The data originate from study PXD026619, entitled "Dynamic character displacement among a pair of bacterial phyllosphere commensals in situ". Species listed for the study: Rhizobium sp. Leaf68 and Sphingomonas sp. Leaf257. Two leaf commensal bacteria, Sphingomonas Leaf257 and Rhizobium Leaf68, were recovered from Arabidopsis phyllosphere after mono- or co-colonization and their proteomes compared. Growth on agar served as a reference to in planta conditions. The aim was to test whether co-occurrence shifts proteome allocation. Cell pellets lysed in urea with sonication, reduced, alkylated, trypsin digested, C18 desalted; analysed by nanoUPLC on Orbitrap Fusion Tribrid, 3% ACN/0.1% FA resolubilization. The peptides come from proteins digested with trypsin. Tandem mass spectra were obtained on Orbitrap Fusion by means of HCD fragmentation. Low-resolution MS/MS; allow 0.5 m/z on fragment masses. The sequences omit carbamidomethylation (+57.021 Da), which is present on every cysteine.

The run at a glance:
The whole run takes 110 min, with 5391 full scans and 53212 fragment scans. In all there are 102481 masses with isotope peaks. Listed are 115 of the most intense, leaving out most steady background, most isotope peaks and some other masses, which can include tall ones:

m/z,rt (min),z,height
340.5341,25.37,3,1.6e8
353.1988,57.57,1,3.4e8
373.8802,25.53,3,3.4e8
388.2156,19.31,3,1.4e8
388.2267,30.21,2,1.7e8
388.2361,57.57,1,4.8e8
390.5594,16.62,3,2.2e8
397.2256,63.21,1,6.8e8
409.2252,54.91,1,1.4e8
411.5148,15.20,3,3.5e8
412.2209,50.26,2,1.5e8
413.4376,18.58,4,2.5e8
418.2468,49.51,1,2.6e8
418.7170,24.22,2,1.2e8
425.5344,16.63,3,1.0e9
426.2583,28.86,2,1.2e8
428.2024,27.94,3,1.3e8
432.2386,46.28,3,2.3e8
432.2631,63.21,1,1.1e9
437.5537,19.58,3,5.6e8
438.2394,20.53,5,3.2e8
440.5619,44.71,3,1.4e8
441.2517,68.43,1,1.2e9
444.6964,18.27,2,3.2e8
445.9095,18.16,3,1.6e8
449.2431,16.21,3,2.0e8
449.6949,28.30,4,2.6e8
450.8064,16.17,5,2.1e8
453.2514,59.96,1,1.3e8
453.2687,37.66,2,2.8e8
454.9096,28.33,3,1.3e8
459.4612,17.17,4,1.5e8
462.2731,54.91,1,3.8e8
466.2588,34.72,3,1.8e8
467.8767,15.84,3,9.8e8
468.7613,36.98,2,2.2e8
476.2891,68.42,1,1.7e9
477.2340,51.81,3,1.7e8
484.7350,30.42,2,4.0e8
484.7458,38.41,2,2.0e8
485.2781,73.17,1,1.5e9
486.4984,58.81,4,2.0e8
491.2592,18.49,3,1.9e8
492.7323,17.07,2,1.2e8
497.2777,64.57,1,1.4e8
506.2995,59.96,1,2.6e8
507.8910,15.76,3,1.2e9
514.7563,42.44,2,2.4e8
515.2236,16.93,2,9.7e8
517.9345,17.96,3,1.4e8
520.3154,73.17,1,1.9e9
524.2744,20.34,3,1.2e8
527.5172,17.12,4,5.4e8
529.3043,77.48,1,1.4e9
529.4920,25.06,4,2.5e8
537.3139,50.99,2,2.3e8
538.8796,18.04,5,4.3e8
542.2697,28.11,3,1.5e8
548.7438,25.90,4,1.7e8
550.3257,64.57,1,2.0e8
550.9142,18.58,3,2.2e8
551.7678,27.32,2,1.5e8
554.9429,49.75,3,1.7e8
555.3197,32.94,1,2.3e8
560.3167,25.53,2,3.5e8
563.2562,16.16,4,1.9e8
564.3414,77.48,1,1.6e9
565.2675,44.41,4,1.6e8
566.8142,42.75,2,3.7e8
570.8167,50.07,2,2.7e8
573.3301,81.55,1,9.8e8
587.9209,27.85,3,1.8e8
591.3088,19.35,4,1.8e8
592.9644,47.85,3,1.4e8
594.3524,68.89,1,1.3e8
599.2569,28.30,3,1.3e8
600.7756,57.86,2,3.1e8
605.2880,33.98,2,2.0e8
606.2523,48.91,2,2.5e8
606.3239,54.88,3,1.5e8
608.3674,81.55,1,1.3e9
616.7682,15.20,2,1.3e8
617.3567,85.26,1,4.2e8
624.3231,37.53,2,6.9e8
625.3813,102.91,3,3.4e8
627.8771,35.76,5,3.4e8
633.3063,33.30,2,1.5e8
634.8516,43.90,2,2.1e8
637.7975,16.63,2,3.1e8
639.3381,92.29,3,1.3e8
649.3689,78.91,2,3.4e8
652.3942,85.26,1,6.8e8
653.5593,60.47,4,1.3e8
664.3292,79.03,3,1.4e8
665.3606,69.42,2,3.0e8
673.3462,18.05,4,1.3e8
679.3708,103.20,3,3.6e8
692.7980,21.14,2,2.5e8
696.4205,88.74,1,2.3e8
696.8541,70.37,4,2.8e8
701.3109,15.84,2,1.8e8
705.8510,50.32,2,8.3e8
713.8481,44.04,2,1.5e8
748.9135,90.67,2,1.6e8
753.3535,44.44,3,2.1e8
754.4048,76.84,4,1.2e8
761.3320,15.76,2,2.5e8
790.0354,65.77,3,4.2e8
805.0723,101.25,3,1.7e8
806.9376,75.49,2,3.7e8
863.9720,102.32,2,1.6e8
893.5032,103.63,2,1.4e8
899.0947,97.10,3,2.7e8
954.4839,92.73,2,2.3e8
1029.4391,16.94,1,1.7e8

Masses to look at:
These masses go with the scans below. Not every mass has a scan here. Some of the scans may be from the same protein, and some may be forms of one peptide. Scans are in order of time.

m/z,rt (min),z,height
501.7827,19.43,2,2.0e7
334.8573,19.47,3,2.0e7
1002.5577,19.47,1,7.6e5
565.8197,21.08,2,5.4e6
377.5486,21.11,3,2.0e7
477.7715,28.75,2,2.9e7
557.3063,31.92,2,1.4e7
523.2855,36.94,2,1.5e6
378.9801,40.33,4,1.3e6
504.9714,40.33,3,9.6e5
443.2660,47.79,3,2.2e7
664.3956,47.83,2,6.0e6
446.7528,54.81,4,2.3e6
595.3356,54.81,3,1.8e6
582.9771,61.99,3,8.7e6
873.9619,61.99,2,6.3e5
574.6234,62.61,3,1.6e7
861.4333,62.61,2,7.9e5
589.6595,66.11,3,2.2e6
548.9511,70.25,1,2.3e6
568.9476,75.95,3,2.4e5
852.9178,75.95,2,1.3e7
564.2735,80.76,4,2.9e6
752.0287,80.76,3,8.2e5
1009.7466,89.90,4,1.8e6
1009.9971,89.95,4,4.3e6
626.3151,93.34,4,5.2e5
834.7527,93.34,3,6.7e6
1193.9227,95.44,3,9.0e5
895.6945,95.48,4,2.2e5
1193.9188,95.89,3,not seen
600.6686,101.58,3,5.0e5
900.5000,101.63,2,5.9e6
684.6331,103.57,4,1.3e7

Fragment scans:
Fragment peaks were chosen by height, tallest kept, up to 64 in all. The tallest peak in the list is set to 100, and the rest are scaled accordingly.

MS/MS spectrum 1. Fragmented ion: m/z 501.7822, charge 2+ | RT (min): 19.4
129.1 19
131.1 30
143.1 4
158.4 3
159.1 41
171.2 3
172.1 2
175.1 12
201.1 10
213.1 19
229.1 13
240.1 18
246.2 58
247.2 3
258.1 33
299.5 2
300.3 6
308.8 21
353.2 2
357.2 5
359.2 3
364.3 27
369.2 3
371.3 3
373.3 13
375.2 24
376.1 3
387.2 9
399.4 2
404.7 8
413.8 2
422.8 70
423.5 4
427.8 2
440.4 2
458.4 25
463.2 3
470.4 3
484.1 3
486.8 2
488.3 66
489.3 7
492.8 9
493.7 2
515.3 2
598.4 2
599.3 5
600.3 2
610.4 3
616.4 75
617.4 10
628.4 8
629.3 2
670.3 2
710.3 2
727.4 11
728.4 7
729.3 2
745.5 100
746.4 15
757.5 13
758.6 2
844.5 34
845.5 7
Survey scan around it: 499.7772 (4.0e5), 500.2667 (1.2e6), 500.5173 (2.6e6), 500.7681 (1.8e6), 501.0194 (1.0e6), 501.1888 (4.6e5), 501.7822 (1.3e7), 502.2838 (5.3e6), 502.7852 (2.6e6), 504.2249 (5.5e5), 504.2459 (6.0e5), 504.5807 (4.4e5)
Peak annotations: a2 = 131.1, b2 = 159.1, y1 = 175.1, y2-NH3 = 229.1, b3-H2O = 240.1, y2 = 246.2, b3 = 258.1, y5^2+ = 308.8, y3-H2O = 357.2, a4 = 359.2, y6-H2O^2+ = 364.3, b4-H2O = 369.2, y6^2+ = 373.3, y3 = 375.2, y3 13C = 376.1, b4 = 387.2, y7^2+ = 422.8, y8^2+ = 458.4, y4 = 488.3, y4 13C = 489.3, precursor-H2O^2+ = 492.8, b5 = 515.3, y5-H2O = 598.4, y5-NH3 = 599.3, y5-NH3 13C = 600.3, b6-H2O = 610.4, y5 = 616.4, y5 13C = 617.4, b6 = 628.4, b6 13C = 629.3, y6-H2O = 727.4, y6 = 745.5, y6 13C = 746.4, b7 = 757.5, b7 13C = 758.6, y7 = 844.5, y7 13C = 845.5
Top candidate: SAVEKLEAR
Reliability: 99%
Alternative assignments: none found

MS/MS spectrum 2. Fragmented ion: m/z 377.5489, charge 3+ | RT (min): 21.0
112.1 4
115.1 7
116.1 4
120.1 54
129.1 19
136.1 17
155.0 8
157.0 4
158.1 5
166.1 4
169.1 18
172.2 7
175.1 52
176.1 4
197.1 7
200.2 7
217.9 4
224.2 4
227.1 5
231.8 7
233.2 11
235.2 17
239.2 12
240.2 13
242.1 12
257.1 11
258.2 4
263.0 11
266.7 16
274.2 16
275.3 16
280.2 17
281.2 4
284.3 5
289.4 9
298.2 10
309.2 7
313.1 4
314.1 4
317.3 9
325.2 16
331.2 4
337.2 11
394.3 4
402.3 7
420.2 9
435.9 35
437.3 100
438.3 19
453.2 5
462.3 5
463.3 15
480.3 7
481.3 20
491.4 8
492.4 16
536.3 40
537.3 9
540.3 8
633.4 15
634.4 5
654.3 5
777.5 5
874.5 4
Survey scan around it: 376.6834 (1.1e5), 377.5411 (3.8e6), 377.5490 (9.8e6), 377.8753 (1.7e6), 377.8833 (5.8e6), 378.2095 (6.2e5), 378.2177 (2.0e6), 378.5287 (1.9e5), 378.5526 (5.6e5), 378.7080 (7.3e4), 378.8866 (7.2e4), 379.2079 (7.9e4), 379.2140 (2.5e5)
Peak annotations: b2^2+ = 129.1, imm. Y = 136.1, y1-NH3 = 158.1, y1 = 175.1, b2-H2O = 239.2, b2-NH3 = 240.2, b2 = 257.1, y2 = 274.2, b6-H2O^2+ = 289.4, b6^2+ = 298.2, y5^2+ = 317.3, b3-NH3 = 337.2, b4-NH3 = 394.3, y3-NH3 or b8-H2O^2+ = 420.2, y3 = 437.3, y3 13C = 438.3, y4 = 536.3, y4 13C = 537.3, y5 = 633.4, y5 13C = 634.4, y7 = 777.5, y8 = 874.5
Top candidate: QKPGSPVYVR
Reliability: 99%
Alternative assignments: none found

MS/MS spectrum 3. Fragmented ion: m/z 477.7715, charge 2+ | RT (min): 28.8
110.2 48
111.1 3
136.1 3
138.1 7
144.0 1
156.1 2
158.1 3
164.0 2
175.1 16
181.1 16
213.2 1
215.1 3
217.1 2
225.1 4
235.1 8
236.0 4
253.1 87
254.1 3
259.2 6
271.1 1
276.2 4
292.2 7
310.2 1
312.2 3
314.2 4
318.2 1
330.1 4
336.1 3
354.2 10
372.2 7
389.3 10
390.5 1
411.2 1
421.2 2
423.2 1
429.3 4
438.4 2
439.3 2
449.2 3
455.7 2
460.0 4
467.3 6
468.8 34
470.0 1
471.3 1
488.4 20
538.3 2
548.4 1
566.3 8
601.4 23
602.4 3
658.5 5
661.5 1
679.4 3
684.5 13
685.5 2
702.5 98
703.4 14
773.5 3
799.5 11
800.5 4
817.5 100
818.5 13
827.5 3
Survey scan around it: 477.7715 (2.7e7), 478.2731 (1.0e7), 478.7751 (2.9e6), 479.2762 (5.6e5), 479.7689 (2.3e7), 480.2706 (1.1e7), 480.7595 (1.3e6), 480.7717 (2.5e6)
Peak annotations: y1-NH3 = 158.1, y1 = 175.1, a2 = 225.1, b2-H2O = 235.1, b2 = 253.1, y2-NH3 = 259.2, y2 = 276.2, b3-H2O = 336.1, b3 = 354.2, y3-NH3 = 372.2, y3 = 389.3, y3 13C = 390.5, b4-H2O = 449.2, b4 = 467.3, precursor-H2O^2+ = 468.8, y4 = 488.4, b5 = 566.3, y5 = 601.4, y5 13C = 602.4, b6 = 679.4, y6-H2O = 684.5, y6 = 702.5, y6 13C = 703.4, y7-H2O = 799.5, y7 = 817.5, y7 13C = 818.5
Top candidate: HDTLVLTR
Reliability: 99%
Alternative assignments: none found

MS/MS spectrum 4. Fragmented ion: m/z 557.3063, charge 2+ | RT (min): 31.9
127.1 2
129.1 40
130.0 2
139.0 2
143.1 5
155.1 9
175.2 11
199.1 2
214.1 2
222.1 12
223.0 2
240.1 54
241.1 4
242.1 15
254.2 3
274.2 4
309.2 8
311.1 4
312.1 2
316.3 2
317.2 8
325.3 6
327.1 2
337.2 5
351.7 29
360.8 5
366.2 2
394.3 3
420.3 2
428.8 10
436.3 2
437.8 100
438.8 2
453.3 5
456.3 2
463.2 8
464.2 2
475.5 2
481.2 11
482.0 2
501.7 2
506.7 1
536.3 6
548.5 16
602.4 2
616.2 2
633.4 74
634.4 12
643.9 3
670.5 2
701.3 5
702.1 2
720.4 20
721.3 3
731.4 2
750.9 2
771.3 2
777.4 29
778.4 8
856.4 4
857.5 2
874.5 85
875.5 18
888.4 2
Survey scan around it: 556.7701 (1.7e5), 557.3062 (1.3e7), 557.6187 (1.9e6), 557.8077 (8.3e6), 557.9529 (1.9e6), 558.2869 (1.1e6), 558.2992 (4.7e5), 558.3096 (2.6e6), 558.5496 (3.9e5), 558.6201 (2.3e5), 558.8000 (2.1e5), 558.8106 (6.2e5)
Against scan 2, this peptide measures about 17.03 Da lighter. The peaks in common include scan 2's y1, y2, y4, y5, y5^2+, y7 and y8. Shifted by that mass: that scan's b2 to 240.1.
Peak annotations: y1 = 175.2, b2-H2O = 222.1, b2 = 240.1, y2 = 274.2, a3 = 309.2, y5^2+ = 317.2, b3 = 337.2, y6-H2O^2+ = 351.7, y6^2+ = 360.8, b4 = 394.3, y8-H2O^2+ = 428.8, y8^2+ = 437.8, a5 = 453.3, b5-H2O = 463.2, b5 = 481.2, y4 = 536.3, precursor-H2O^2+ = 548.5, y5 = 633.4, y5 13C = 634.4, y6 = 720.4, y6 13C = 721.3, y7 = 777.4, y7 13C = 778.4, y8-H2O = 856.4, y8 = 874.5, y8 13C = 875.5
Top candidate: (pyro)-QKPGSPVYVR
Reliability: 99%
Alternative assignments: none found

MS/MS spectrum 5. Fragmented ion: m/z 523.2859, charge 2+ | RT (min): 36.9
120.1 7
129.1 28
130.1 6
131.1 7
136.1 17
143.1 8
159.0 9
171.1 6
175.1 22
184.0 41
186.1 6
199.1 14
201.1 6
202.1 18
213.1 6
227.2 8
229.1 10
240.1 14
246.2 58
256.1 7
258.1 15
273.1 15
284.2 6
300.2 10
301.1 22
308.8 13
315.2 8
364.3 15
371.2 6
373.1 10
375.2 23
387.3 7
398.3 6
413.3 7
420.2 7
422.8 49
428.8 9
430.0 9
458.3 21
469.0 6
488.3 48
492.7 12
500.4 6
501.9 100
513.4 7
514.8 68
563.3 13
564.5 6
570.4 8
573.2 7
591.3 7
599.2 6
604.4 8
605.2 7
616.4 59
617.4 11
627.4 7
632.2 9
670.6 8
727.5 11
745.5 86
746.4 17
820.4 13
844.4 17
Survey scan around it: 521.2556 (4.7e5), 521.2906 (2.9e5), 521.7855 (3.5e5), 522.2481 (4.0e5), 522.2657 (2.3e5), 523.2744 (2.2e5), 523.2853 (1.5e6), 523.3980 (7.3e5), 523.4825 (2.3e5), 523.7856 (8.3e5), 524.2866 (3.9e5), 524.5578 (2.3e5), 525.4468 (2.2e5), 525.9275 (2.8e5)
Compared with scan 1, this peptide measures about 43.01 Da heavier. Shared peaks include that scan's y4, y5, y5^2+, y6, y6^2+, y7, y7^2+ and y8^2+. Moved by the same mass: that scan's b2 to 202.1, b3 to 301.1.
Peak annotations: b1 = 131.1, y1 = 175.1, b2-H2O = 184.0, b2 = 202.1, y2-NH3 = 229.1, y2 = 246.2, a3 = 273.1, b3-NH3 = 284.2, b3 = 301.1, y5^2+ = 308.8, y6^2+ = 373.1, y3 = 375.2, y7^2+ = 422.8, y8^2+ = 458.3, y4 = 488.3, y5 = 616.4, y5 13C = 617.4, y6 = 745.5, y6 13C = 746.4, y7 = 844.4
Top candidate: (carb)-SAVEKLEAR
Reliability: 90%
Alternative assignments: none found

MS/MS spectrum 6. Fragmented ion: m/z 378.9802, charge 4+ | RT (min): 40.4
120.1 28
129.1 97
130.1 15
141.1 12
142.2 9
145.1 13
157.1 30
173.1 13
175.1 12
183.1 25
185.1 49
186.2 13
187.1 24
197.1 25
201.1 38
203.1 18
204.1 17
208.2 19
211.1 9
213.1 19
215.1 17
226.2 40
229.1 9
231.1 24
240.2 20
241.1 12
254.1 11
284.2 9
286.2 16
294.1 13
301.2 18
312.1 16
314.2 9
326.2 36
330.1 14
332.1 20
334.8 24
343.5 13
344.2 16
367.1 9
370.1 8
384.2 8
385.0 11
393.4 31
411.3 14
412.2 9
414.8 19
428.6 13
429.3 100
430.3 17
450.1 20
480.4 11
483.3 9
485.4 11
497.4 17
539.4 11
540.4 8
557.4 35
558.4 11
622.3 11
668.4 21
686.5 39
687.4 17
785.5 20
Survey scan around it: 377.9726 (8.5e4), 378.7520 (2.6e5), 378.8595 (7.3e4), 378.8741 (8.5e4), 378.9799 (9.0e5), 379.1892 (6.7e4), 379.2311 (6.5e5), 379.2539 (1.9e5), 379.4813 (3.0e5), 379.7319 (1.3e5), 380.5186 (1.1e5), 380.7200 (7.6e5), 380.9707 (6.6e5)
Peak annotations: y1-H2O = 129.1, y2-NH3 or a2 = 187.1, b2-H2O = 197.1, y2 = 204.1, b2 = 215.1, y3-H2O = 314.2, b3-H2O = 326.2, y3 = 332.1, b3 = 344.2, y7-H2O^2+ = 384.2, y7^2+ = 393.4, y4-H2O = 411.3, y4 = 429.3, y4 13C = 430.3, y8^2+ = 450.1, y9^2+ = 485.4, y5 = 557.4, y5 13C = 558.4, y6-H2O = 668.4, y6 = 686.5, y6 13C = 687.4, y7 = 785.5
Top candidate: LTEVTALVEKPKGK
Reliability: 99%
Alternative assignments: none found

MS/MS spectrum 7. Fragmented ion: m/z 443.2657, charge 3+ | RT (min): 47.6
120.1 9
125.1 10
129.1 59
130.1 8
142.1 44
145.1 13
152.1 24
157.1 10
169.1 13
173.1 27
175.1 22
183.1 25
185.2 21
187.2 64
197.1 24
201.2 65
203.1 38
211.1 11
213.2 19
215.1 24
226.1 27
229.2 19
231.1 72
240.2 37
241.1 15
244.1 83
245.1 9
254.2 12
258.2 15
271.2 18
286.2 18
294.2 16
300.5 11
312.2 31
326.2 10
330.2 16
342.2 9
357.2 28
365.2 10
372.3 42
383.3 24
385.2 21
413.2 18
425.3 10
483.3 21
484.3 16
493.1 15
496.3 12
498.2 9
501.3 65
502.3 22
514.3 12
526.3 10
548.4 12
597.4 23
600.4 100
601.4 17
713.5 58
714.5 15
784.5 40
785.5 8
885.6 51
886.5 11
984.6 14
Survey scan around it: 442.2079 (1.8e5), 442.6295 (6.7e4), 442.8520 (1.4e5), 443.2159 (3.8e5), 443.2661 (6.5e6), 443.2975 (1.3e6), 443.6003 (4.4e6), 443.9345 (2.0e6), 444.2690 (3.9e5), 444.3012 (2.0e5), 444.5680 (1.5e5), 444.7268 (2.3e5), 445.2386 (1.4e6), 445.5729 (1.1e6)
Compared with scan 6, the neutral mass is about 185.12 Da lighter. Shared peaks include scan 6's b2. Shifted by that mass, divided by the ion's charge: that scan's y4 to 244.1 (y2 here), y5 to 372.3 (y3 here), y6 to 501.3 (y4 here), y7 to 600.4 (y5 here), y8^2+ to 357.2 (y6^2+ here).
Peak annotations: y1-H2O = 129.1, a2 = 187.2, b2-H2O = 197.1, b2 = 215.1, y2-H2O = 226.1, y2 = 244.1, b3-H2O = 326.2, y6^2+ = 357.2, y3 = 372.3, y4-H2O = 483.3, y9^2+ = 493.1, y4 = 501.3, y4 13C = 502.3, b5-H2O = 526.3, y5 = 600.4, y5 13C = 601.4, y6 = 713.5, y6 13C = 714.5, y7 = 784.5, y7 13C = 785.5, y8 = 885.6, y8 13C = 886.5, y9 = 984.6
Top candidate: LTEVTALVEKPK
Reliability: 99%
Alternative assignments: none found

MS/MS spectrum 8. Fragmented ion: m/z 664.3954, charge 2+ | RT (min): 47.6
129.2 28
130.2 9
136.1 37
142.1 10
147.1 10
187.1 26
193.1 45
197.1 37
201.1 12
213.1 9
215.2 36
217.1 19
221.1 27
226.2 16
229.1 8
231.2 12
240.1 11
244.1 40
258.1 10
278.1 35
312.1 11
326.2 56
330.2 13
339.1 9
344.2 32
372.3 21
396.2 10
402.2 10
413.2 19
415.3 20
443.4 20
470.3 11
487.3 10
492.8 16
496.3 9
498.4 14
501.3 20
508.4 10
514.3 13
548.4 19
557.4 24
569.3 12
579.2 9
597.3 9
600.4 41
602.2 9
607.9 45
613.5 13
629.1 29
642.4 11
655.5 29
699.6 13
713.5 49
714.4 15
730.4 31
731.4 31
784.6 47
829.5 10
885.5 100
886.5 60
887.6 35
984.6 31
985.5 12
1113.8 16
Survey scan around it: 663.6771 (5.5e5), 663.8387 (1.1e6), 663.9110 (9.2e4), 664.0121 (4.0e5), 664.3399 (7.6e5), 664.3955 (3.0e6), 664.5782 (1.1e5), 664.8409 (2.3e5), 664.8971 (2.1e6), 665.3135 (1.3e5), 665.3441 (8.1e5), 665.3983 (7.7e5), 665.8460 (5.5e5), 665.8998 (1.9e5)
The same neutral mass as scan 7, in a different charge state and at about the same time. Shared peaks include scan 7's y3, y4, y5, y6, y7, y8, y9 and y9^2+.
Peak annotations: y1-H2O = 129.2, y1 = 147.1, a2 = 187.1, b2-H2O = 197.1, b2 = 215.2, y2-H2O = 226.2, y2 = 244.1, b3-H2O = 326.2, b3 = 344.2, y3 = 372.3, a4 = 415.3, b4 or y8^2+ = 443.4, y9^2+ = 492.8, y4 = 501.3, y10^2+ = 557.4, b6-H2O = 597.3, y5 = 600.4, y11^2+ = 607.9, precursor-H2O^2+ = 655.5, y6 = 713.5, y6 13C = 714.4, y7 = 784.6, y8 = 885.5, y8 13C = 886.5, y9 = 984.6, y9 13C = 985.5, y10 = 1113.8
Top candidate: LTEVTALVEKPK
Reliability: 99%
Alternative assignments: none found

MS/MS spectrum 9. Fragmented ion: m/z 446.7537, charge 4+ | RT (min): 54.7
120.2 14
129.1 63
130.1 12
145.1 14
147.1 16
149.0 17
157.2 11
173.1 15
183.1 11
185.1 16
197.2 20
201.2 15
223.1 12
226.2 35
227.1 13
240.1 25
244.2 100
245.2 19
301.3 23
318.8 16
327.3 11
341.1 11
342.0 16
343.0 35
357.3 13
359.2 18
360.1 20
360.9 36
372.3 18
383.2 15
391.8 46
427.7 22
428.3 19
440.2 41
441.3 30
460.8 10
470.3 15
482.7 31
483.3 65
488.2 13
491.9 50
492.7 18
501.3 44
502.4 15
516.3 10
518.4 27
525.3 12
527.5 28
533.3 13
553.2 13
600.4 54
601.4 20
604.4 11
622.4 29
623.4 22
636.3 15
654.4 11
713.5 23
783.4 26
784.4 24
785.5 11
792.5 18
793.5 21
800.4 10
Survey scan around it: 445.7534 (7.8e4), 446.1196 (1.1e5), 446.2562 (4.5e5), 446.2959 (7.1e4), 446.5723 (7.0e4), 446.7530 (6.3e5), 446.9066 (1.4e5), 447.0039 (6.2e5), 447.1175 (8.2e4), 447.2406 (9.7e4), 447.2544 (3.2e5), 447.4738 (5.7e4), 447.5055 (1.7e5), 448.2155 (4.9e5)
Relative to scan 8, the neutral mass is about 456.21 Da heavier. The peaks in common include scan 8's y1, y2, y3, y4, y5 and y6. Moved by the same mass: scan 8's b3 to 800.4 (b7 here).
Peak annotations: y1-H2O = 129.1, y1 = 147.1, y2-H2O = 226.2, y2 = 244.2, y6^2+ = 357.3, y3 = 372.3, b4-NH3 = 440.2, y4-H2O = 483.3, b9-H2O^2+ = 491.9, y4 = 501.3, y4 13C = 502.4, y5 = 600.4, y5 13C = 601.4, b6-NH3 = 654.4, y6 = 713.5, b7-NH3 = 783.4, b7 = 800.4
Top candidate: QDGRLTEVTALVEKPK
Reliability: 99%
Alternative assignments: none found

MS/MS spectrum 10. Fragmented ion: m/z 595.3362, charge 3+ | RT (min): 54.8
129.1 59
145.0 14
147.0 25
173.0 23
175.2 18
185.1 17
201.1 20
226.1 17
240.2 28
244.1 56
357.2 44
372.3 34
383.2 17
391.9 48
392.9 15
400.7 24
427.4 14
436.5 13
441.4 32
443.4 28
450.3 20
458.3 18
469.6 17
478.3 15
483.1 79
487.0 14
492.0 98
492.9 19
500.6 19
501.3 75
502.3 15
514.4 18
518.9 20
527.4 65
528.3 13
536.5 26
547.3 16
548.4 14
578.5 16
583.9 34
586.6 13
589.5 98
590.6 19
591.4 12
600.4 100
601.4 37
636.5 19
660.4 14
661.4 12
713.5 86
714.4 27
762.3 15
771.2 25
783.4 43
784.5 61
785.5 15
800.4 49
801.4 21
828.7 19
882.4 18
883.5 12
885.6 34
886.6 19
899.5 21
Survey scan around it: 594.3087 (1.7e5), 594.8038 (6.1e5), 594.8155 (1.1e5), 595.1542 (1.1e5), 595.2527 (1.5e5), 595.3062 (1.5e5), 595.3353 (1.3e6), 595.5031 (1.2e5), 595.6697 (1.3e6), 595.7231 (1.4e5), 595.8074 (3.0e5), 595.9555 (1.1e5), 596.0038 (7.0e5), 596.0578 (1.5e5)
The same neutral mass as scan 9, at another charge and at about the same time. The peaks in common include scan 9's b7, y1, y3, y4, y5 and y6.
Peak annotations: y1-H2O = 129.1, y1 = 147.0, b2-H2O or y2-H2O = 226.1, y2 or b2 = 244.1, y3 = 372.3, b7^2+ = 400.7, b8-H2O^2+ = 441.4, y8^2+ or y12^3+ = 443.4, b8^2+ = 450.3, y4 = 501.3, y4 13C = 502.3, y14^3+ or b14^3+ = 514.4, b10-H2O^2+ = 527.4, b10^2+ = 536.5, b11-H2O^2+ = 583.9, precursor-H2O^3+ = 589.5, y5 = 600.4, y5 13C = 601.4, y6 = 713.5, y6 13C = 714.4, y14^2+ or b14^2+ = 771.2, b7-NH3 = 783.4, y7 = 784.5, y7 13C = 785.5, b7 = 800.4, b7 13C = 801.4, y15^2+ = 828.7, y8 = 885.6, y8 13C = 886.6, b8 = 899.5
Top candidate: QDGRLTEVTALVEKPK
Reliability: 99%
Alternative assignments: none found

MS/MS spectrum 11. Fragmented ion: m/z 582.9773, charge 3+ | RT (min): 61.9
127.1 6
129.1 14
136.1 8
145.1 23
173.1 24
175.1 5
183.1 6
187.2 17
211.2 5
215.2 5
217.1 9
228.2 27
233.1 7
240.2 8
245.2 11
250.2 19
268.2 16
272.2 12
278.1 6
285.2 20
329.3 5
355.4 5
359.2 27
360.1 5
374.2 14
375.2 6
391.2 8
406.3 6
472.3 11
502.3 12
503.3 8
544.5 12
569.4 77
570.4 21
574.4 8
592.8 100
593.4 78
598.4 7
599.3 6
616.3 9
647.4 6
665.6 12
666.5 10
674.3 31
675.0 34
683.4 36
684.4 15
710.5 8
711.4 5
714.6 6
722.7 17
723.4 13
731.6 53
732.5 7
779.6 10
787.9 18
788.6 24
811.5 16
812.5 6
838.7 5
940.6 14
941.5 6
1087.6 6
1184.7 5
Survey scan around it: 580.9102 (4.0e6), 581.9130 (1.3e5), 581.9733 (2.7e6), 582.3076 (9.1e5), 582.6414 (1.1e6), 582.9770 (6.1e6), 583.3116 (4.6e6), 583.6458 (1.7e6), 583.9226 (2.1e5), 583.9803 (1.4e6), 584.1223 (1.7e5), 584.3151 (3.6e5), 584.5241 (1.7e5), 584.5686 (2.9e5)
Peak annotations: imm. Y = 136.1, a2 = 145.1, b2 = 173.1, y1 = 175.1, b3-H2O = 268.2, y2 = 272.2, y5^2+ = 285.2, y3 = 359.2, y3 13C = 360.1, y7^2+ = 406.3, y4 = 472.3, y9^2+ = 544.5, y5 = 569.4, y5 13C = 570.4, y10^2+ = 592.8, y11^2+ = 674.3, y6 = 683.4, y6 13C = 684.4, y12^2+ = 731.6, y13^2+ = 787.9, y7 = 811.5, y7 13C = 812.5, y14^2+ = 838.7, y8 = 940.6, y8 13C = 941.5, y9 = 1087.6, y10 = 1184.7
Top candidate: ATINYPFEKNPISPR
Reliability: 99%
Alternative assignments: none found

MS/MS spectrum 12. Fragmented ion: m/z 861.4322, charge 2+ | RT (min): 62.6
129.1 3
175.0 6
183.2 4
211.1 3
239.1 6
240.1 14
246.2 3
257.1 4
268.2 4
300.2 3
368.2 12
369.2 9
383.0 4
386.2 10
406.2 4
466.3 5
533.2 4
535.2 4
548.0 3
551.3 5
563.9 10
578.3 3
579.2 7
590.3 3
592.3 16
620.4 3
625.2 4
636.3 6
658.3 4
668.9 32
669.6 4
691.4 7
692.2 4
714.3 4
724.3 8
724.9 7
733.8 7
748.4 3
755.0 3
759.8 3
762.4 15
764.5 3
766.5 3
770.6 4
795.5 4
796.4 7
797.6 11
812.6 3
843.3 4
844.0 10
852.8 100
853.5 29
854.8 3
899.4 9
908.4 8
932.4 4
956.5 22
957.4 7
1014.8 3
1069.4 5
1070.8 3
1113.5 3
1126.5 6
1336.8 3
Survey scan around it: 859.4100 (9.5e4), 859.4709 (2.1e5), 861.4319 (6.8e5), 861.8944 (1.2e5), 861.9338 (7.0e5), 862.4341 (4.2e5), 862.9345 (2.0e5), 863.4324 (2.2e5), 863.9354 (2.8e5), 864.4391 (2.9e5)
Peak annotations: y1 = 175.0, b2-H2O = 239.1, b2-NH3 = 240.1, y2 = 246.2, b2 = 257.1, b3-H2O = 368.2, b3 = 386.2, y3 = 406.2, b4-NH3 = 466.3, y10^2+ = 563.9, b5-H2O = 578.3, b5-NH3 = 579.2, y4 = 592.3, y11^2+ = 620.4, a6 = 625.2, b6-NH3 = 636.3, y12^2+ = 668.9, y5 = 691.4, y5 13C = 692.2, b7-H2O = 748.4, y6 = 762.4, b7 = 766.5, a8 = 795.5, y14^2+ = 797.6, precursor-H2O^2+ = 852.8, y7 = 899.4, y8 = 956.5, y8 13C = 957.4, b11-NH3 = 1113.5, y10 = 1126.5, y12 = 1336.8
Top candidate: QQEPLGLGHAVWCAR
Reliability: 99%
Alternative assignments: none found

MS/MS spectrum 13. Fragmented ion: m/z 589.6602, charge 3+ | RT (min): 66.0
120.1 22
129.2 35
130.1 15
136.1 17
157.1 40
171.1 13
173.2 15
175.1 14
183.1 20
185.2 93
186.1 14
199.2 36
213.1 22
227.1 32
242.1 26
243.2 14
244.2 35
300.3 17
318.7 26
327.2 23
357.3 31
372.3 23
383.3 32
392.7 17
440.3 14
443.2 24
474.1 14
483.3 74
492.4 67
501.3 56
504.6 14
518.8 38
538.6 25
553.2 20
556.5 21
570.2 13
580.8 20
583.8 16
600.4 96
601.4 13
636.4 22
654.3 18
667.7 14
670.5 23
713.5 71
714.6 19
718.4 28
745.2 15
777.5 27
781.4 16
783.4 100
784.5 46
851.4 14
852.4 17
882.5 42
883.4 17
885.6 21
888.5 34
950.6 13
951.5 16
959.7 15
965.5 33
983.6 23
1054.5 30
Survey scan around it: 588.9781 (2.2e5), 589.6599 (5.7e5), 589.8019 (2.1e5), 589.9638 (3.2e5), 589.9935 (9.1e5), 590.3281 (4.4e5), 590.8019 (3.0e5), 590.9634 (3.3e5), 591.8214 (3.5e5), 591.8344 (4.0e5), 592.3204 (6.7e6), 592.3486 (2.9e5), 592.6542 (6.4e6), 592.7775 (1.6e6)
Relative to scan 9, this peptide measures about 17.03 Da lighter. Shared peaks include that scan's y2, y3, y4, y5, y6 and y6^2+. Moved by the same mass: scan 9's b7 to 783.4.
Peak annotations: y1-H2O = 129.2, a2 = 199.2, b2 = 227.1, y2 = 244.2, y6^2+ = 357.3, y3 = 372.3, b4 = 440.3, b9-H2O^2+ or y4-H2O = 483.3, b9^2+ = 492.4, y4 = 501.3, b10-H2O^2+ = 518.8, b5 = 553.2, y5 = 600.4, y5 13C = 601.4, b6-H2O = 636.4, b6 = 654.3, y6 = 713.5, y6 13C = 714.6, b7 = 783.4, y7 = 784.5, b8 = 882.5, b8 13C = 883.4, y8 = 885.6, b9-H2O = 965.5, b9 = 983.6, b10 = 1054.5
Top candidate: (pyro)-QDGRLTEVTALVEKPK
Reliability: 99%
Alternative assignments: none found

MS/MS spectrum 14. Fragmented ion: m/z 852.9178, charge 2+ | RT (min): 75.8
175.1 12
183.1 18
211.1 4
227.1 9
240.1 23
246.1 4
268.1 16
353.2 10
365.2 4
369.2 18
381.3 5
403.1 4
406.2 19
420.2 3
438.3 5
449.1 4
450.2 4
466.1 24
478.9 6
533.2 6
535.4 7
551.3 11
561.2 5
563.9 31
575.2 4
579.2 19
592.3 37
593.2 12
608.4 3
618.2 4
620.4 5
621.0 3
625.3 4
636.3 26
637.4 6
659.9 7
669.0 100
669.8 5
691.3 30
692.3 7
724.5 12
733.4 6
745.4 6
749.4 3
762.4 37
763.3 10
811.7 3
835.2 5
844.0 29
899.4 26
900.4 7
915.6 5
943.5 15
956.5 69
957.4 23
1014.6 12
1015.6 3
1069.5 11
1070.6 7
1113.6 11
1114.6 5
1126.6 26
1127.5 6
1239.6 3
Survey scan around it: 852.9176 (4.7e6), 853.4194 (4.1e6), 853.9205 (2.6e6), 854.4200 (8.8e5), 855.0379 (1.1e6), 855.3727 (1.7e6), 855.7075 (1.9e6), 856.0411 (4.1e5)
Relative to scan 12, this peptide measures about 17.03 Da lighter. Recurring here: that scan's y5, y6, y7, y8, y10, y10^2+, y11^2+ and y12^2+. Moved by the same mass: scan 12's b2 to 240.1, b3 to 369.2, b7 to 749.4.
Peak annotations: y1 = 175.1, b2 = 240.1, y2 = 246.1, b3 = 369.2, y3 = 406.2, a4 = 438.3, b4-NH3 = 449.1, b4 = 466.1, y8^2+ = 478.9, y9^2+ = 535.4, a5 = 551.3, b5-H2O = 561.2, y10^2+ = 563.9, y4-NH3 = 575.2, b5 = 579.2, y4 = 592.3, y4 13C = 593.2, a6 = 608.4, b6-H2O = 618.2, y11^2+ = 620.4, b6 = 636.3, b6 13C = 637.4, y12^2+ = 669.0, y5 = 691.3, y5 13C = 692.3, y13-H2O^2+ = 724.5, y13^2+ = 733.4, y6-NH3 = 745.4, b7 = 749.4, y6 = 762.4, y6 13C = 763.3, precursor-H2O^2+ = 844.0, y7 = 899.4, y7 13C = 900.4, b9 = 943.5, y8 = 956.5, y8 13C = 957.4, b10 = 1014.6, b10 13C = 1015.6, y9 = 1069.5, y9 13C = 1070.6, b11 = 1113.6, b11 13C = 1114.6, y10 = 1126.6, y10 13C = 1127.5, y11 = 1239.6
Top candidate: (pyro)-QQEPLGLGHAVWCAR
Reliability: 99%
Alternative assignments: none found

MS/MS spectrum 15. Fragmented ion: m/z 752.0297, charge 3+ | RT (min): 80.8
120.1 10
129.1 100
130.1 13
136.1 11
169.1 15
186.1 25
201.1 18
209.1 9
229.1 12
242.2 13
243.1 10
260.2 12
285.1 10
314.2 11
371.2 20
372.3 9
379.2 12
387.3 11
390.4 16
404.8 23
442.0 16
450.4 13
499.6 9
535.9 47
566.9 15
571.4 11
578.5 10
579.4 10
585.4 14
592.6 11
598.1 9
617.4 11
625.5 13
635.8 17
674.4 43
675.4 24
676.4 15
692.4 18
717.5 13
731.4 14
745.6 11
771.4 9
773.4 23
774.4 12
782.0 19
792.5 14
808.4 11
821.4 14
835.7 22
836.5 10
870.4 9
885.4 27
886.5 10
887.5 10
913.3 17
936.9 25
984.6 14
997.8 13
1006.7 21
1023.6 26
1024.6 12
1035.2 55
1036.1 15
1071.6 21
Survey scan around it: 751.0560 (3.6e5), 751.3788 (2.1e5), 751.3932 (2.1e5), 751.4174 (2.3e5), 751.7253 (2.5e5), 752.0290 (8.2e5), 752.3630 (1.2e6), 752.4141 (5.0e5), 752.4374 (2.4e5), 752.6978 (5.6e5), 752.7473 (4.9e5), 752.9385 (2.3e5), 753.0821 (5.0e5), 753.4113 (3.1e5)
Peak annotations: imm. F = 120.1, y1-H2O = 129.1, imm. Y = 136.1, b2-NH3 = 169.1, b2 = 186.1, y2-H2O = 260.2, b4 = 314.2, y3 = 379.2, b8^2+ = 404.8, y4 = 450.4, b10^2+ = 535.9, b11^2+ or y10^2+ = 592.6, b12^2+ = 635.8, y6-H2O = 674.4, y6-H2O 13C = 675.4, y6 = 692.4, b13^2+ = 717.5, b14^2+ = 782.0, y13^2+ = 792.5, b8 = 808.4, y7 = 821.4, y8 = 984.6, y17^2+ = 1006.7, y18^2+ = 1035.2, y9 = 1071.6
Top candidate: GKGALEDHFDISYELEATMK
Reliability: 99%
Alternative assignments: none found

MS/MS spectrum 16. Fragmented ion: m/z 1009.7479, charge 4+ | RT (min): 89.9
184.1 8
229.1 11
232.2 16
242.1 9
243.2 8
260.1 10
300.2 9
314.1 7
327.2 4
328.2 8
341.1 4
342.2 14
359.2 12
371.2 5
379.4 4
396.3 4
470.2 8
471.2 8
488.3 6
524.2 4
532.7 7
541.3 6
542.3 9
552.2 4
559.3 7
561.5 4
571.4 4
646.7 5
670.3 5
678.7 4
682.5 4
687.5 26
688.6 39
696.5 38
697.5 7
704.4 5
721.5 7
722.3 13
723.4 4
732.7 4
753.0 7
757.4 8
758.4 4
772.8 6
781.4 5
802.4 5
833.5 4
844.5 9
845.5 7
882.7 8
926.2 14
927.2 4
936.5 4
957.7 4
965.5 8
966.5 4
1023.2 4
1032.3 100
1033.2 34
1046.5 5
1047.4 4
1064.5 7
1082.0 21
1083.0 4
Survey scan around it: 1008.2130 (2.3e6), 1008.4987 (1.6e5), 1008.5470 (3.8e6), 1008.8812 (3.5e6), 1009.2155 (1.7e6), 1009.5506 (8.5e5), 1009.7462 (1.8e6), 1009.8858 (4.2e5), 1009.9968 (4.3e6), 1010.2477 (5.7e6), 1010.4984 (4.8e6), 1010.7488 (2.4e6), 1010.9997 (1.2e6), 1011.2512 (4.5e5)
Peak annotations: y2 = 232.2, b2-H2O = 242.1, b2 = 260.1, b3-NH3 = 342.2, b3 = 359.2, b4 = 488.3, b5-H2O = 541.3, b5-NH3 = 542.3, b5 = 559.3, y19^3+ = 688.6, b13^2+ = 696.5, b6-H2O = 704.4, b6 = 722.3, b6 13C = 723.4, y7 = 757.4, y7 13C = 758.4, y8 = 844.5, y25^3+ or y16^2+ = 882.7, y17^2+ = 926.2, y9 = 957.7, b8 = 965.5, b8 13C = 966.5, y19^2+ = 1032.3, b9-H2O = 1046.5, b9 = 1064.5
Top candidate: QMVEAYDQVGGNVIGALEVPDSETDKYGIISPGKQDGR
Reliability: 90%
Alternative assignments: none found

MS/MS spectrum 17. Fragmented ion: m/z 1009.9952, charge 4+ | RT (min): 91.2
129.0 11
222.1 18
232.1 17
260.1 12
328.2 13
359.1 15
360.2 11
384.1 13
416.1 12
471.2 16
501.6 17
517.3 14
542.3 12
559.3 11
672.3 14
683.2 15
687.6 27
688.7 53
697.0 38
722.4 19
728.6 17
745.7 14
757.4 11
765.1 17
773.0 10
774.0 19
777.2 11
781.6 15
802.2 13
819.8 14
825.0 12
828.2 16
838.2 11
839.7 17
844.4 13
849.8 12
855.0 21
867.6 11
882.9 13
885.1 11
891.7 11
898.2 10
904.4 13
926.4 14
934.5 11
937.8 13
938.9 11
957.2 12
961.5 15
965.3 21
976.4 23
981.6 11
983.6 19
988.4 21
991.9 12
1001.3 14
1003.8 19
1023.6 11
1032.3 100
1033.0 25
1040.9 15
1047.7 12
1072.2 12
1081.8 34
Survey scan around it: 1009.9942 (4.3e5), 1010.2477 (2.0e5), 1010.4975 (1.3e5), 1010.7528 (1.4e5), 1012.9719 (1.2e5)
Peak annotations: y2 = 232.1, b2 = 260.1, b3 = 359.1, b4-NH3 = 471.2, b5-NH3 = 542.3, b5 = 559.3, y19^3+ = 688.7, b6 = 722.4, y7 = 757.4, y8 = 844.4, b8 = 965.3, y18^2+ = 983.6, y19^2+ = 1032.3, y20^2+ = 1081.8
Top candidate: QMVEAYDQVGGNVIGALEVPDSETDKYGIISPGKQDGR selected as M+1
Reliability: 70%
Alternative assignments: QMVEAYDQVGGN(deam)VIGALEVPDSETDKYGIISPGKQDGR - 15%

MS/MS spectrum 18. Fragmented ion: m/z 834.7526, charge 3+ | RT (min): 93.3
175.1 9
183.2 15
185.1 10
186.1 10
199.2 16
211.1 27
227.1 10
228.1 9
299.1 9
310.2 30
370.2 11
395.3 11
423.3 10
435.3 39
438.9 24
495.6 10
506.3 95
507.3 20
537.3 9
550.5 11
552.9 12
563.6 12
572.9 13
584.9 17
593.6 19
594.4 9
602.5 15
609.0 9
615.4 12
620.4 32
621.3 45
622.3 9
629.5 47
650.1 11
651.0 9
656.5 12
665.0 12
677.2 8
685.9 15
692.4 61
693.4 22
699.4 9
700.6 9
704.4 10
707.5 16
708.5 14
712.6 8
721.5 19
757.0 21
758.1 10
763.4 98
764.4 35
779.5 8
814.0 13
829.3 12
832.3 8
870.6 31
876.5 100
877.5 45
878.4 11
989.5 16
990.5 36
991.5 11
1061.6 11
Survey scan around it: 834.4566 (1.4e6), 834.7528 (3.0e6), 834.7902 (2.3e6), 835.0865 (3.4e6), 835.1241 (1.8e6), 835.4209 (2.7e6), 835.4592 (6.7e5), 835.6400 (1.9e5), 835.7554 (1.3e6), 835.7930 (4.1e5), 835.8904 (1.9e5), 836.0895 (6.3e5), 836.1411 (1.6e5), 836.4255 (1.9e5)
Peak annotations: y1 = 175.1, a2 = 199.2, b2 = 227.1, y3 = 435.3, y8^2+ = 438.9, y4 = 506.3, y4 13C = 507.3, b9^2+ = 550.5, b11-H2O^2+ = 620.4, y5 = 621.3, y5 13C = 622.3, b11^2+ = 629.5, b12^2+ = 685.9, y6 = 692.4, y6 13C = 693.4, b13-H2O^2+ = 712.6, b13^2+ = 721.5, b14^2+ = 757.0, y7 = 763.4, y7 13C = 764.4, b15^2+ = 814.0, b16^2+ = 870.6, y8 = 876.5, y8 13C = 877.5, y9 = 990.5, y9 13C = 991.5, y10 = 1061.6
Top candidate: LLDNGDRWESAIAANLAADAPYR
Reliability: 99%
Alternative assignments: none found

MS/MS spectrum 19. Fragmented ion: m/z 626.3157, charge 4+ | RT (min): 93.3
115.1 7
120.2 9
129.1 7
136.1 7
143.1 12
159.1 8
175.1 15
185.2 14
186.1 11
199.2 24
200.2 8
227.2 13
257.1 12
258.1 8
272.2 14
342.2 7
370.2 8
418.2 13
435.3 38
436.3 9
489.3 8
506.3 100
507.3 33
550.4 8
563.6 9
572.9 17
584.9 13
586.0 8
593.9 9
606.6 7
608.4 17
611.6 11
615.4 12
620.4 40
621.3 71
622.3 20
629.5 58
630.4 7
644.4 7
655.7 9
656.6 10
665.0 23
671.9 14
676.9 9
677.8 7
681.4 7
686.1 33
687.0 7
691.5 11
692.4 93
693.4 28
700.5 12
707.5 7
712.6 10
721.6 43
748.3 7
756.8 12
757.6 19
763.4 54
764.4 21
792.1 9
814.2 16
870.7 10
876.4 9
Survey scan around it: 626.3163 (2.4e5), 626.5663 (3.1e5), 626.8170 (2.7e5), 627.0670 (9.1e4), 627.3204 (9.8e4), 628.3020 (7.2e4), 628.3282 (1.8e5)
The same neutral mass as scan 18, at another charge and at about the same time. The peaks in common include that scan's b16^2+, y1, y3, y4, y5, y6, y7 and y8.
Peak annotations: imm. Y = 136.1, imm. W = 159.1, y1 = 175.1, a2 = 199.2, b2 = 227.2, b3 = 342.2, y3-NH3 = 418.2, y3 = 435.3, y3 13C = 436.3, y4-NH3 = 489.3, y4 = 506.3, y4 13C = 507.3, b9^2+ = 550.4, b10^2+ = 593.9, b11-H2O^2+ = 620.4, y5 = 621.3, y5 13C = 622.3, b11^2+ = 629.5, b12-H2O^2+ = 676.9, b12^2+ = 686.1, y6 = 692.4, y6 13C = 693.4, b13-H2O^2+ = 712.6, b13^2+ = 721.6, b14^2+ = 756.8, y7 = 763.4, y7 13C = 764.4, b15^2+ = 814.2, b16^2+ = 870.7, y8 = 876.4
Top candidate: LLDNGDRWESAIAANLAADAPYR
Reliability: 99%
Alternative assignments: none found

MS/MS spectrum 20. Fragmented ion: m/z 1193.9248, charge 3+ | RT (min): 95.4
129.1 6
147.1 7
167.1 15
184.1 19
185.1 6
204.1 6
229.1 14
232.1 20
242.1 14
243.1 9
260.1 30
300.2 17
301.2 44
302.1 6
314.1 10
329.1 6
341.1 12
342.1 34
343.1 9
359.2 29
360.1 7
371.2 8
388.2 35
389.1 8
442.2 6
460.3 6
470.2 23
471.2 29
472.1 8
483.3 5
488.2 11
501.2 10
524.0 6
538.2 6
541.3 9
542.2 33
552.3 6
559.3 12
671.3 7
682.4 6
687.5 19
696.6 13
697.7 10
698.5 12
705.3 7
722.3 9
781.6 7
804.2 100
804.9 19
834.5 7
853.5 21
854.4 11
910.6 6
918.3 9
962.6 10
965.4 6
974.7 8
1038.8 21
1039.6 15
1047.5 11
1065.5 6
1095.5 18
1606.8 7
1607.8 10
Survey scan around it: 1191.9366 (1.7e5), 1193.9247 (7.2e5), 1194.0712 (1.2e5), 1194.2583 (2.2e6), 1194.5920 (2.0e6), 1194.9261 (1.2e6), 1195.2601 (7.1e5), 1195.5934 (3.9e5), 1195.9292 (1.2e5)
Compared with scan 16, the neutral mass is about 456.21 Da lighter. Shared peaks include scan 16's b2, b3, b4, b5, b6, b8 and b13^2+. Moved by the same mass, divided by the ion's charge: scan 16's y7 to 301.2 (y3 here), y8 to 388.2 (y4 here), y9 to 501.2 (y5 here), y19^2+ to 804.2 (y15^2+ here).
Peak annotations: y1-H2O = 129.1, y1 = 147.1, y2 = 204.1, a2 = 232.1, b2-H2O = 242.1, b2 = 260.1, y3 = 301.2, b3-H2O = 341.1, b3-NH3 = 342.1, b3 = 359.2, b3 13C = 360.1, y4-NH3 = 371.2, y4 = 388.2, y4 13C = 389.1, b4-H2O = 470.2, b4-NH3 = 471.2, b4-NH3 13C = 472.1, y5-H2O = 483.3, b4 = 488.2, y5 = 501.2, b5-H2O = 541.3, b5-NH3 = 542.2, b5 = 559.3, y7 = 671.3, b13^2+ = 696.6, b6-NH3 = 705.3, b6 = 722.3, b15^2+ = 781.6, y15^2+ = 804.2, y8 = 834.5, y16^2+ = 853.5, y17^2+ = 918.3, y9 = 962.6, b8 = 965.4, y18^2+ = 974.7, y20^2+ = 1038.8, b9-NH3 = 1047.5, y21^2+ = 1095.5, y15 = 1606.8
Top candidate: QMVEAYDQVGGNVIGALEVPDSETDKYGIISPGK
Reliability: 99%
Alternative assignments: none found

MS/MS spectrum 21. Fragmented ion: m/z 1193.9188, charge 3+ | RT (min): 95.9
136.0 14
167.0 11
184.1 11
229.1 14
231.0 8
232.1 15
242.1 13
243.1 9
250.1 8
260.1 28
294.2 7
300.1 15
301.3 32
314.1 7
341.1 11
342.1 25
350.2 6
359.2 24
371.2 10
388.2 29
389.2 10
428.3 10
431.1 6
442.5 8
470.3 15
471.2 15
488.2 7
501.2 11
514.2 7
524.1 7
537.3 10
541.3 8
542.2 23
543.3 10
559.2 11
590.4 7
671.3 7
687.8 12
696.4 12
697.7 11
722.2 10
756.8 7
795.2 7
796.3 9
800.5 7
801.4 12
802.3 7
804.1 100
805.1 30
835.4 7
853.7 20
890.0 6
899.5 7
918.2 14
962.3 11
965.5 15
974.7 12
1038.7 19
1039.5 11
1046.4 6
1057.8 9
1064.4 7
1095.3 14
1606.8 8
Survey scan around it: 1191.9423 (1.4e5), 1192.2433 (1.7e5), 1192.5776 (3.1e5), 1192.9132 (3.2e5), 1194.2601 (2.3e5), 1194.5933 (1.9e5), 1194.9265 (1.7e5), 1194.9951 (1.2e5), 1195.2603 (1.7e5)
The same precursor as scan 20 and at about the same time. Shared peaks include that scan's y7, y15, y15^2+, y16^2+, y17^2+, y18^2+, y20^2+ and y21^2+.
Peak annotations: imm. Y = 136.0, a2 = 232.1, b2-H2O = 242.1, b2 = 260.1, y3 = 301.3, b3-H2O = 341.1, b3-NH3 = 342.1, b3 = 359.2, y4-NH3 = 371.2, y4 = 388.2, y4 13C = 389.2, b4-H2O = 470.3, b4 = 488.2, y5 = 501.2, b5-H2O = 541.3, b5-NH3 = 542.2, b5-NH3 13C = 543.3, b5 = 559.2, y7 = 671.3, b13^2+ = 696.4, b6 = 722.2, y23^3+ = 801.4, y15^2+ = 804.1, y16^2+ = 853.7, y17^2+ = 918.2, b8 or y18-H2O^2+ = 965.5, y18^2+ = 974.7, y20^2+ = 1038.7, b9-H2O = 1046.4, b9 = 1064.4, y21^2+ = 1095.3, y15 = 1606.8
Top candidate: QMVEAYDQVGGNVIGALEVPDSETDKYGIISPGK
Reliability: 99%
Alternative assignments: none found

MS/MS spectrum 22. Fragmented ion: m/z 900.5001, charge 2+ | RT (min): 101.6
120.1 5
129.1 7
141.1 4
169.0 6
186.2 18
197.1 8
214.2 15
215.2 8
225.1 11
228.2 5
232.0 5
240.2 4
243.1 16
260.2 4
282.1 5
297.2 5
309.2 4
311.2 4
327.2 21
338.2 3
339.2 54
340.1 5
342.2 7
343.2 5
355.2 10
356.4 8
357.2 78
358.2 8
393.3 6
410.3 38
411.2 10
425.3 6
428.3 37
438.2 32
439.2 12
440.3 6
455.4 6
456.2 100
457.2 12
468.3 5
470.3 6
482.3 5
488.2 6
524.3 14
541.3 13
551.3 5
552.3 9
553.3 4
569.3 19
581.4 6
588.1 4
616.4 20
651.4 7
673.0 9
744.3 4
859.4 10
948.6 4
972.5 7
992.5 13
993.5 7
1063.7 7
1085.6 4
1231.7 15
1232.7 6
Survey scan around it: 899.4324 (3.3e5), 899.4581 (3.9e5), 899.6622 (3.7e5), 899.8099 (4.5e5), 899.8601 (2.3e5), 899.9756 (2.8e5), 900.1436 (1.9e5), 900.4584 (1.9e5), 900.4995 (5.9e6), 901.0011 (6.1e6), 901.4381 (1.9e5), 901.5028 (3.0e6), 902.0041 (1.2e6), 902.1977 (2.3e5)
Peak annotations: y1-H2O = 129.1, b2-H2O = 225.1, b2 = 243.1, y2 = 260.2, b3-H2O = 339.2, y3-H2O = 355.2, b3 = 357.2, b3 13C = 358.2, a4 = 428.3, b4-H2O = 438.2, b4 = 456.2, b4 13C = 457.2, y8^2+ = 468.3, y4-H2O = 470.3, y4 = 488.2, a5 = 541.3, b5-H2O = 551.3, b5-NH3 = 552.3, b5-NH3 13C = 553.3, b5 = 569.3, y12^2+ = 616.4, y5 = 651.4, y13^2+ = 673.0, y9 = 992.5, y9 13C = 993.5, y10 = 1063.7, y12 = 1231.7, y12 13C = 1232.7
Top candidate: EINVLPAAGANVYDILK
Reliability: 99%
Alternative assignments: none found

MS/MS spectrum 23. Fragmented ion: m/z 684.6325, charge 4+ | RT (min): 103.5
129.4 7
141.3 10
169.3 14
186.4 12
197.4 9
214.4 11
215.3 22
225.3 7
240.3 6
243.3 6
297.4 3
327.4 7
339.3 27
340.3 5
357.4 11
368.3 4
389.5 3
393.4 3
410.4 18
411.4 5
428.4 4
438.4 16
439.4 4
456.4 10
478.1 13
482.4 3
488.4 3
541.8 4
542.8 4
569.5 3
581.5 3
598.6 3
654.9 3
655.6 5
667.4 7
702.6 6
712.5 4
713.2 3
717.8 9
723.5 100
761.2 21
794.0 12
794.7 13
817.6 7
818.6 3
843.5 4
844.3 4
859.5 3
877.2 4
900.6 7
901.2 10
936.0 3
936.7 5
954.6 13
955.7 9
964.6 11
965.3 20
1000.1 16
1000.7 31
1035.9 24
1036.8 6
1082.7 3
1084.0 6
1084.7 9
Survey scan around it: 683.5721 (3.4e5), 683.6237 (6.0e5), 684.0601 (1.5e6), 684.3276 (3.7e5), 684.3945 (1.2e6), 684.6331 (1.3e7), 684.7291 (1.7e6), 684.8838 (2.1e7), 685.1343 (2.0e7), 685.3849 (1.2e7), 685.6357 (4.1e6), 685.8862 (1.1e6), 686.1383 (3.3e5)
Relative to scan 22, the neutral mass is about 935.52 Da heavier. The peaks in common include scan 22's b2, b3, b4 and b5. Moved by the same mass, divided by the ion's charge: scan 22's y8^2+ to 936.0 (y16^2+ here).
Peak annotations: a2 = 215.3, b2-H2O = 225.3, b2 = 243.3, b3-H2O = 339.3, b3 = 357.4, y3 = 389.5, b4-H2O = 438.4, b4 = 456.4, y8^2+ = 478.1, y4 = 488.4, b5 = 569.5, y10^2+ = 598.6, y6 = 702.6, y20^3+ = 723.5, y21^3+ = 761.2, y13^2+ or y22^3+ = 794.0, y7 = 817.6, y14^2+ = 843.5, y15^2+ = 900.6, y16^2+ = 936.0, y8 = 954.6, y8 13C = 955.7, y17^2+ = 964.6, y18^2+ = 1000.1, y19^2+ = 1035.9, y9 = 1082.7
Top candidate: EINVLPAAGANVYDILKHDTLVLTR
Reliability: 99%
Alternative assignments: none found

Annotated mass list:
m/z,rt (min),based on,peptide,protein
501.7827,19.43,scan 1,SAVEKLEAR,rplD
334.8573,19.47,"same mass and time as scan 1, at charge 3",SAVEKLEAR,rplD
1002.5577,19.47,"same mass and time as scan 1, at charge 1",SAVEKLEAR,rplD
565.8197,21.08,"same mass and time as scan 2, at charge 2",QKPGSPVYVR,galU
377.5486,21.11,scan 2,QKPGSPVYVR,galU
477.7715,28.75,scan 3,HDTLVLTR,rplD
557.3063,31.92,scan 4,(pyro)-QKPGSPVYVR,galU
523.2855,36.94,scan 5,(carb)-SAVEKLEAR,rplD
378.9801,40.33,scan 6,LTEVTALVEKPKGK,galU
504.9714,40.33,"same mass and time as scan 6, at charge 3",LTEVTALVEKPKGK,galU
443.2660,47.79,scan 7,LTEVTALVEKPK,galU
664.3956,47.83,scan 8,LTEVTALVEKPK,galU
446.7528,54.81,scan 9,QDGRLTEVTALVEKPK,galU
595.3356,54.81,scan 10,QDGRLTEVTALVEKPK,galU
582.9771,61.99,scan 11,ATINYPFEKNPISPR,nuoI
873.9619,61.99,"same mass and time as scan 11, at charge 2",ATINYPFEKNPISPR,nuoI
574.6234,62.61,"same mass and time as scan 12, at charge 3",QQEPLGLGHAVWCAR,galU
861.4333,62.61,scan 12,QQEPLGLGHAVWCAR,galU
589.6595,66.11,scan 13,(pyro)-QDGRLTEVTALVEKPK,galU
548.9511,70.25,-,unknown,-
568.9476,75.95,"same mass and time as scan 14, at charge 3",(pyro)-QQEPLGLGHAVWCAR,galU
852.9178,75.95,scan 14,(pyro)-QQEPLGLGHAVWCAR,galU
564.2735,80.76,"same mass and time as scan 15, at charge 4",GKGALEDHFDISYELEATMK,a variant or close relative of galU
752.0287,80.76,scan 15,GKGALEDHFDISYELEATMK,a variant or close relative of galU
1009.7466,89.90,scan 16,QMVEAYDQVGGNVIGALEVPDSETDKYGIISPGKQDGR,galU
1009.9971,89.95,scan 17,QMVEAYDQVGGNVIGALEVPDSETDKYGIISPGKQDGR selected as M+1 (uncertain),galU
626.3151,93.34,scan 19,LLDNGDRWESAIAANLAADAPYR,nuoI
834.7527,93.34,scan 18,LLDNGDRWESAIAANLAADAPYR,nuoI
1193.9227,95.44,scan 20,QMVEAYDQVGGNVIGALEVPDSETDKYGIISPGK,galU
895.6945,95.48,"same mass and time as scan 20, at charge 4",QMVEAYDQVGGNVIGALEVPDSETDKYGIISPGK,galU
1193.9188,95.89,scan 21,QMVEAYDQVGGNVIGALEVPDSETDKYGIISPGK,galU
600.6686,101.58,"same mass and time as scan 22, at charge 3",EINVLPAAGANVYDILK,rplD
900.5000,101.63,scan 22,EINVLPAAGANVYDILK,rplD
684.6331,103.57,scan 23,EINVLPAAGANVYDILKHDTLVLTR,rplD

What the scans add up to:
- Scans 1, 3, 5, 22 and 23: 4 peptides of Large ribosomal subunit protein uL4 (rplD, A0ABU5LVA6, Sphingomonas sanguinis). These scans cover residues 172-205 of its 208 residues.
- Scans 2, 4, 6, 7, 8, 9, 10, 12, 13, 14, 15, 16, 17, 20 and 21: 8 peptides of UTP--glucose-1-phosphate uridylyltransferase (galU, A0ABU5LPB8, Sphingomonas sanguinis) or of its close relatives.
- Scans 11, 18 and 19: 2 peptides of NADH-quinone oxidoreductase subunit I (nuoI, A0A147HY14, Sphingomonas sanguinis). These scans cover residues 31-45 and 139-161 of its 161 residues.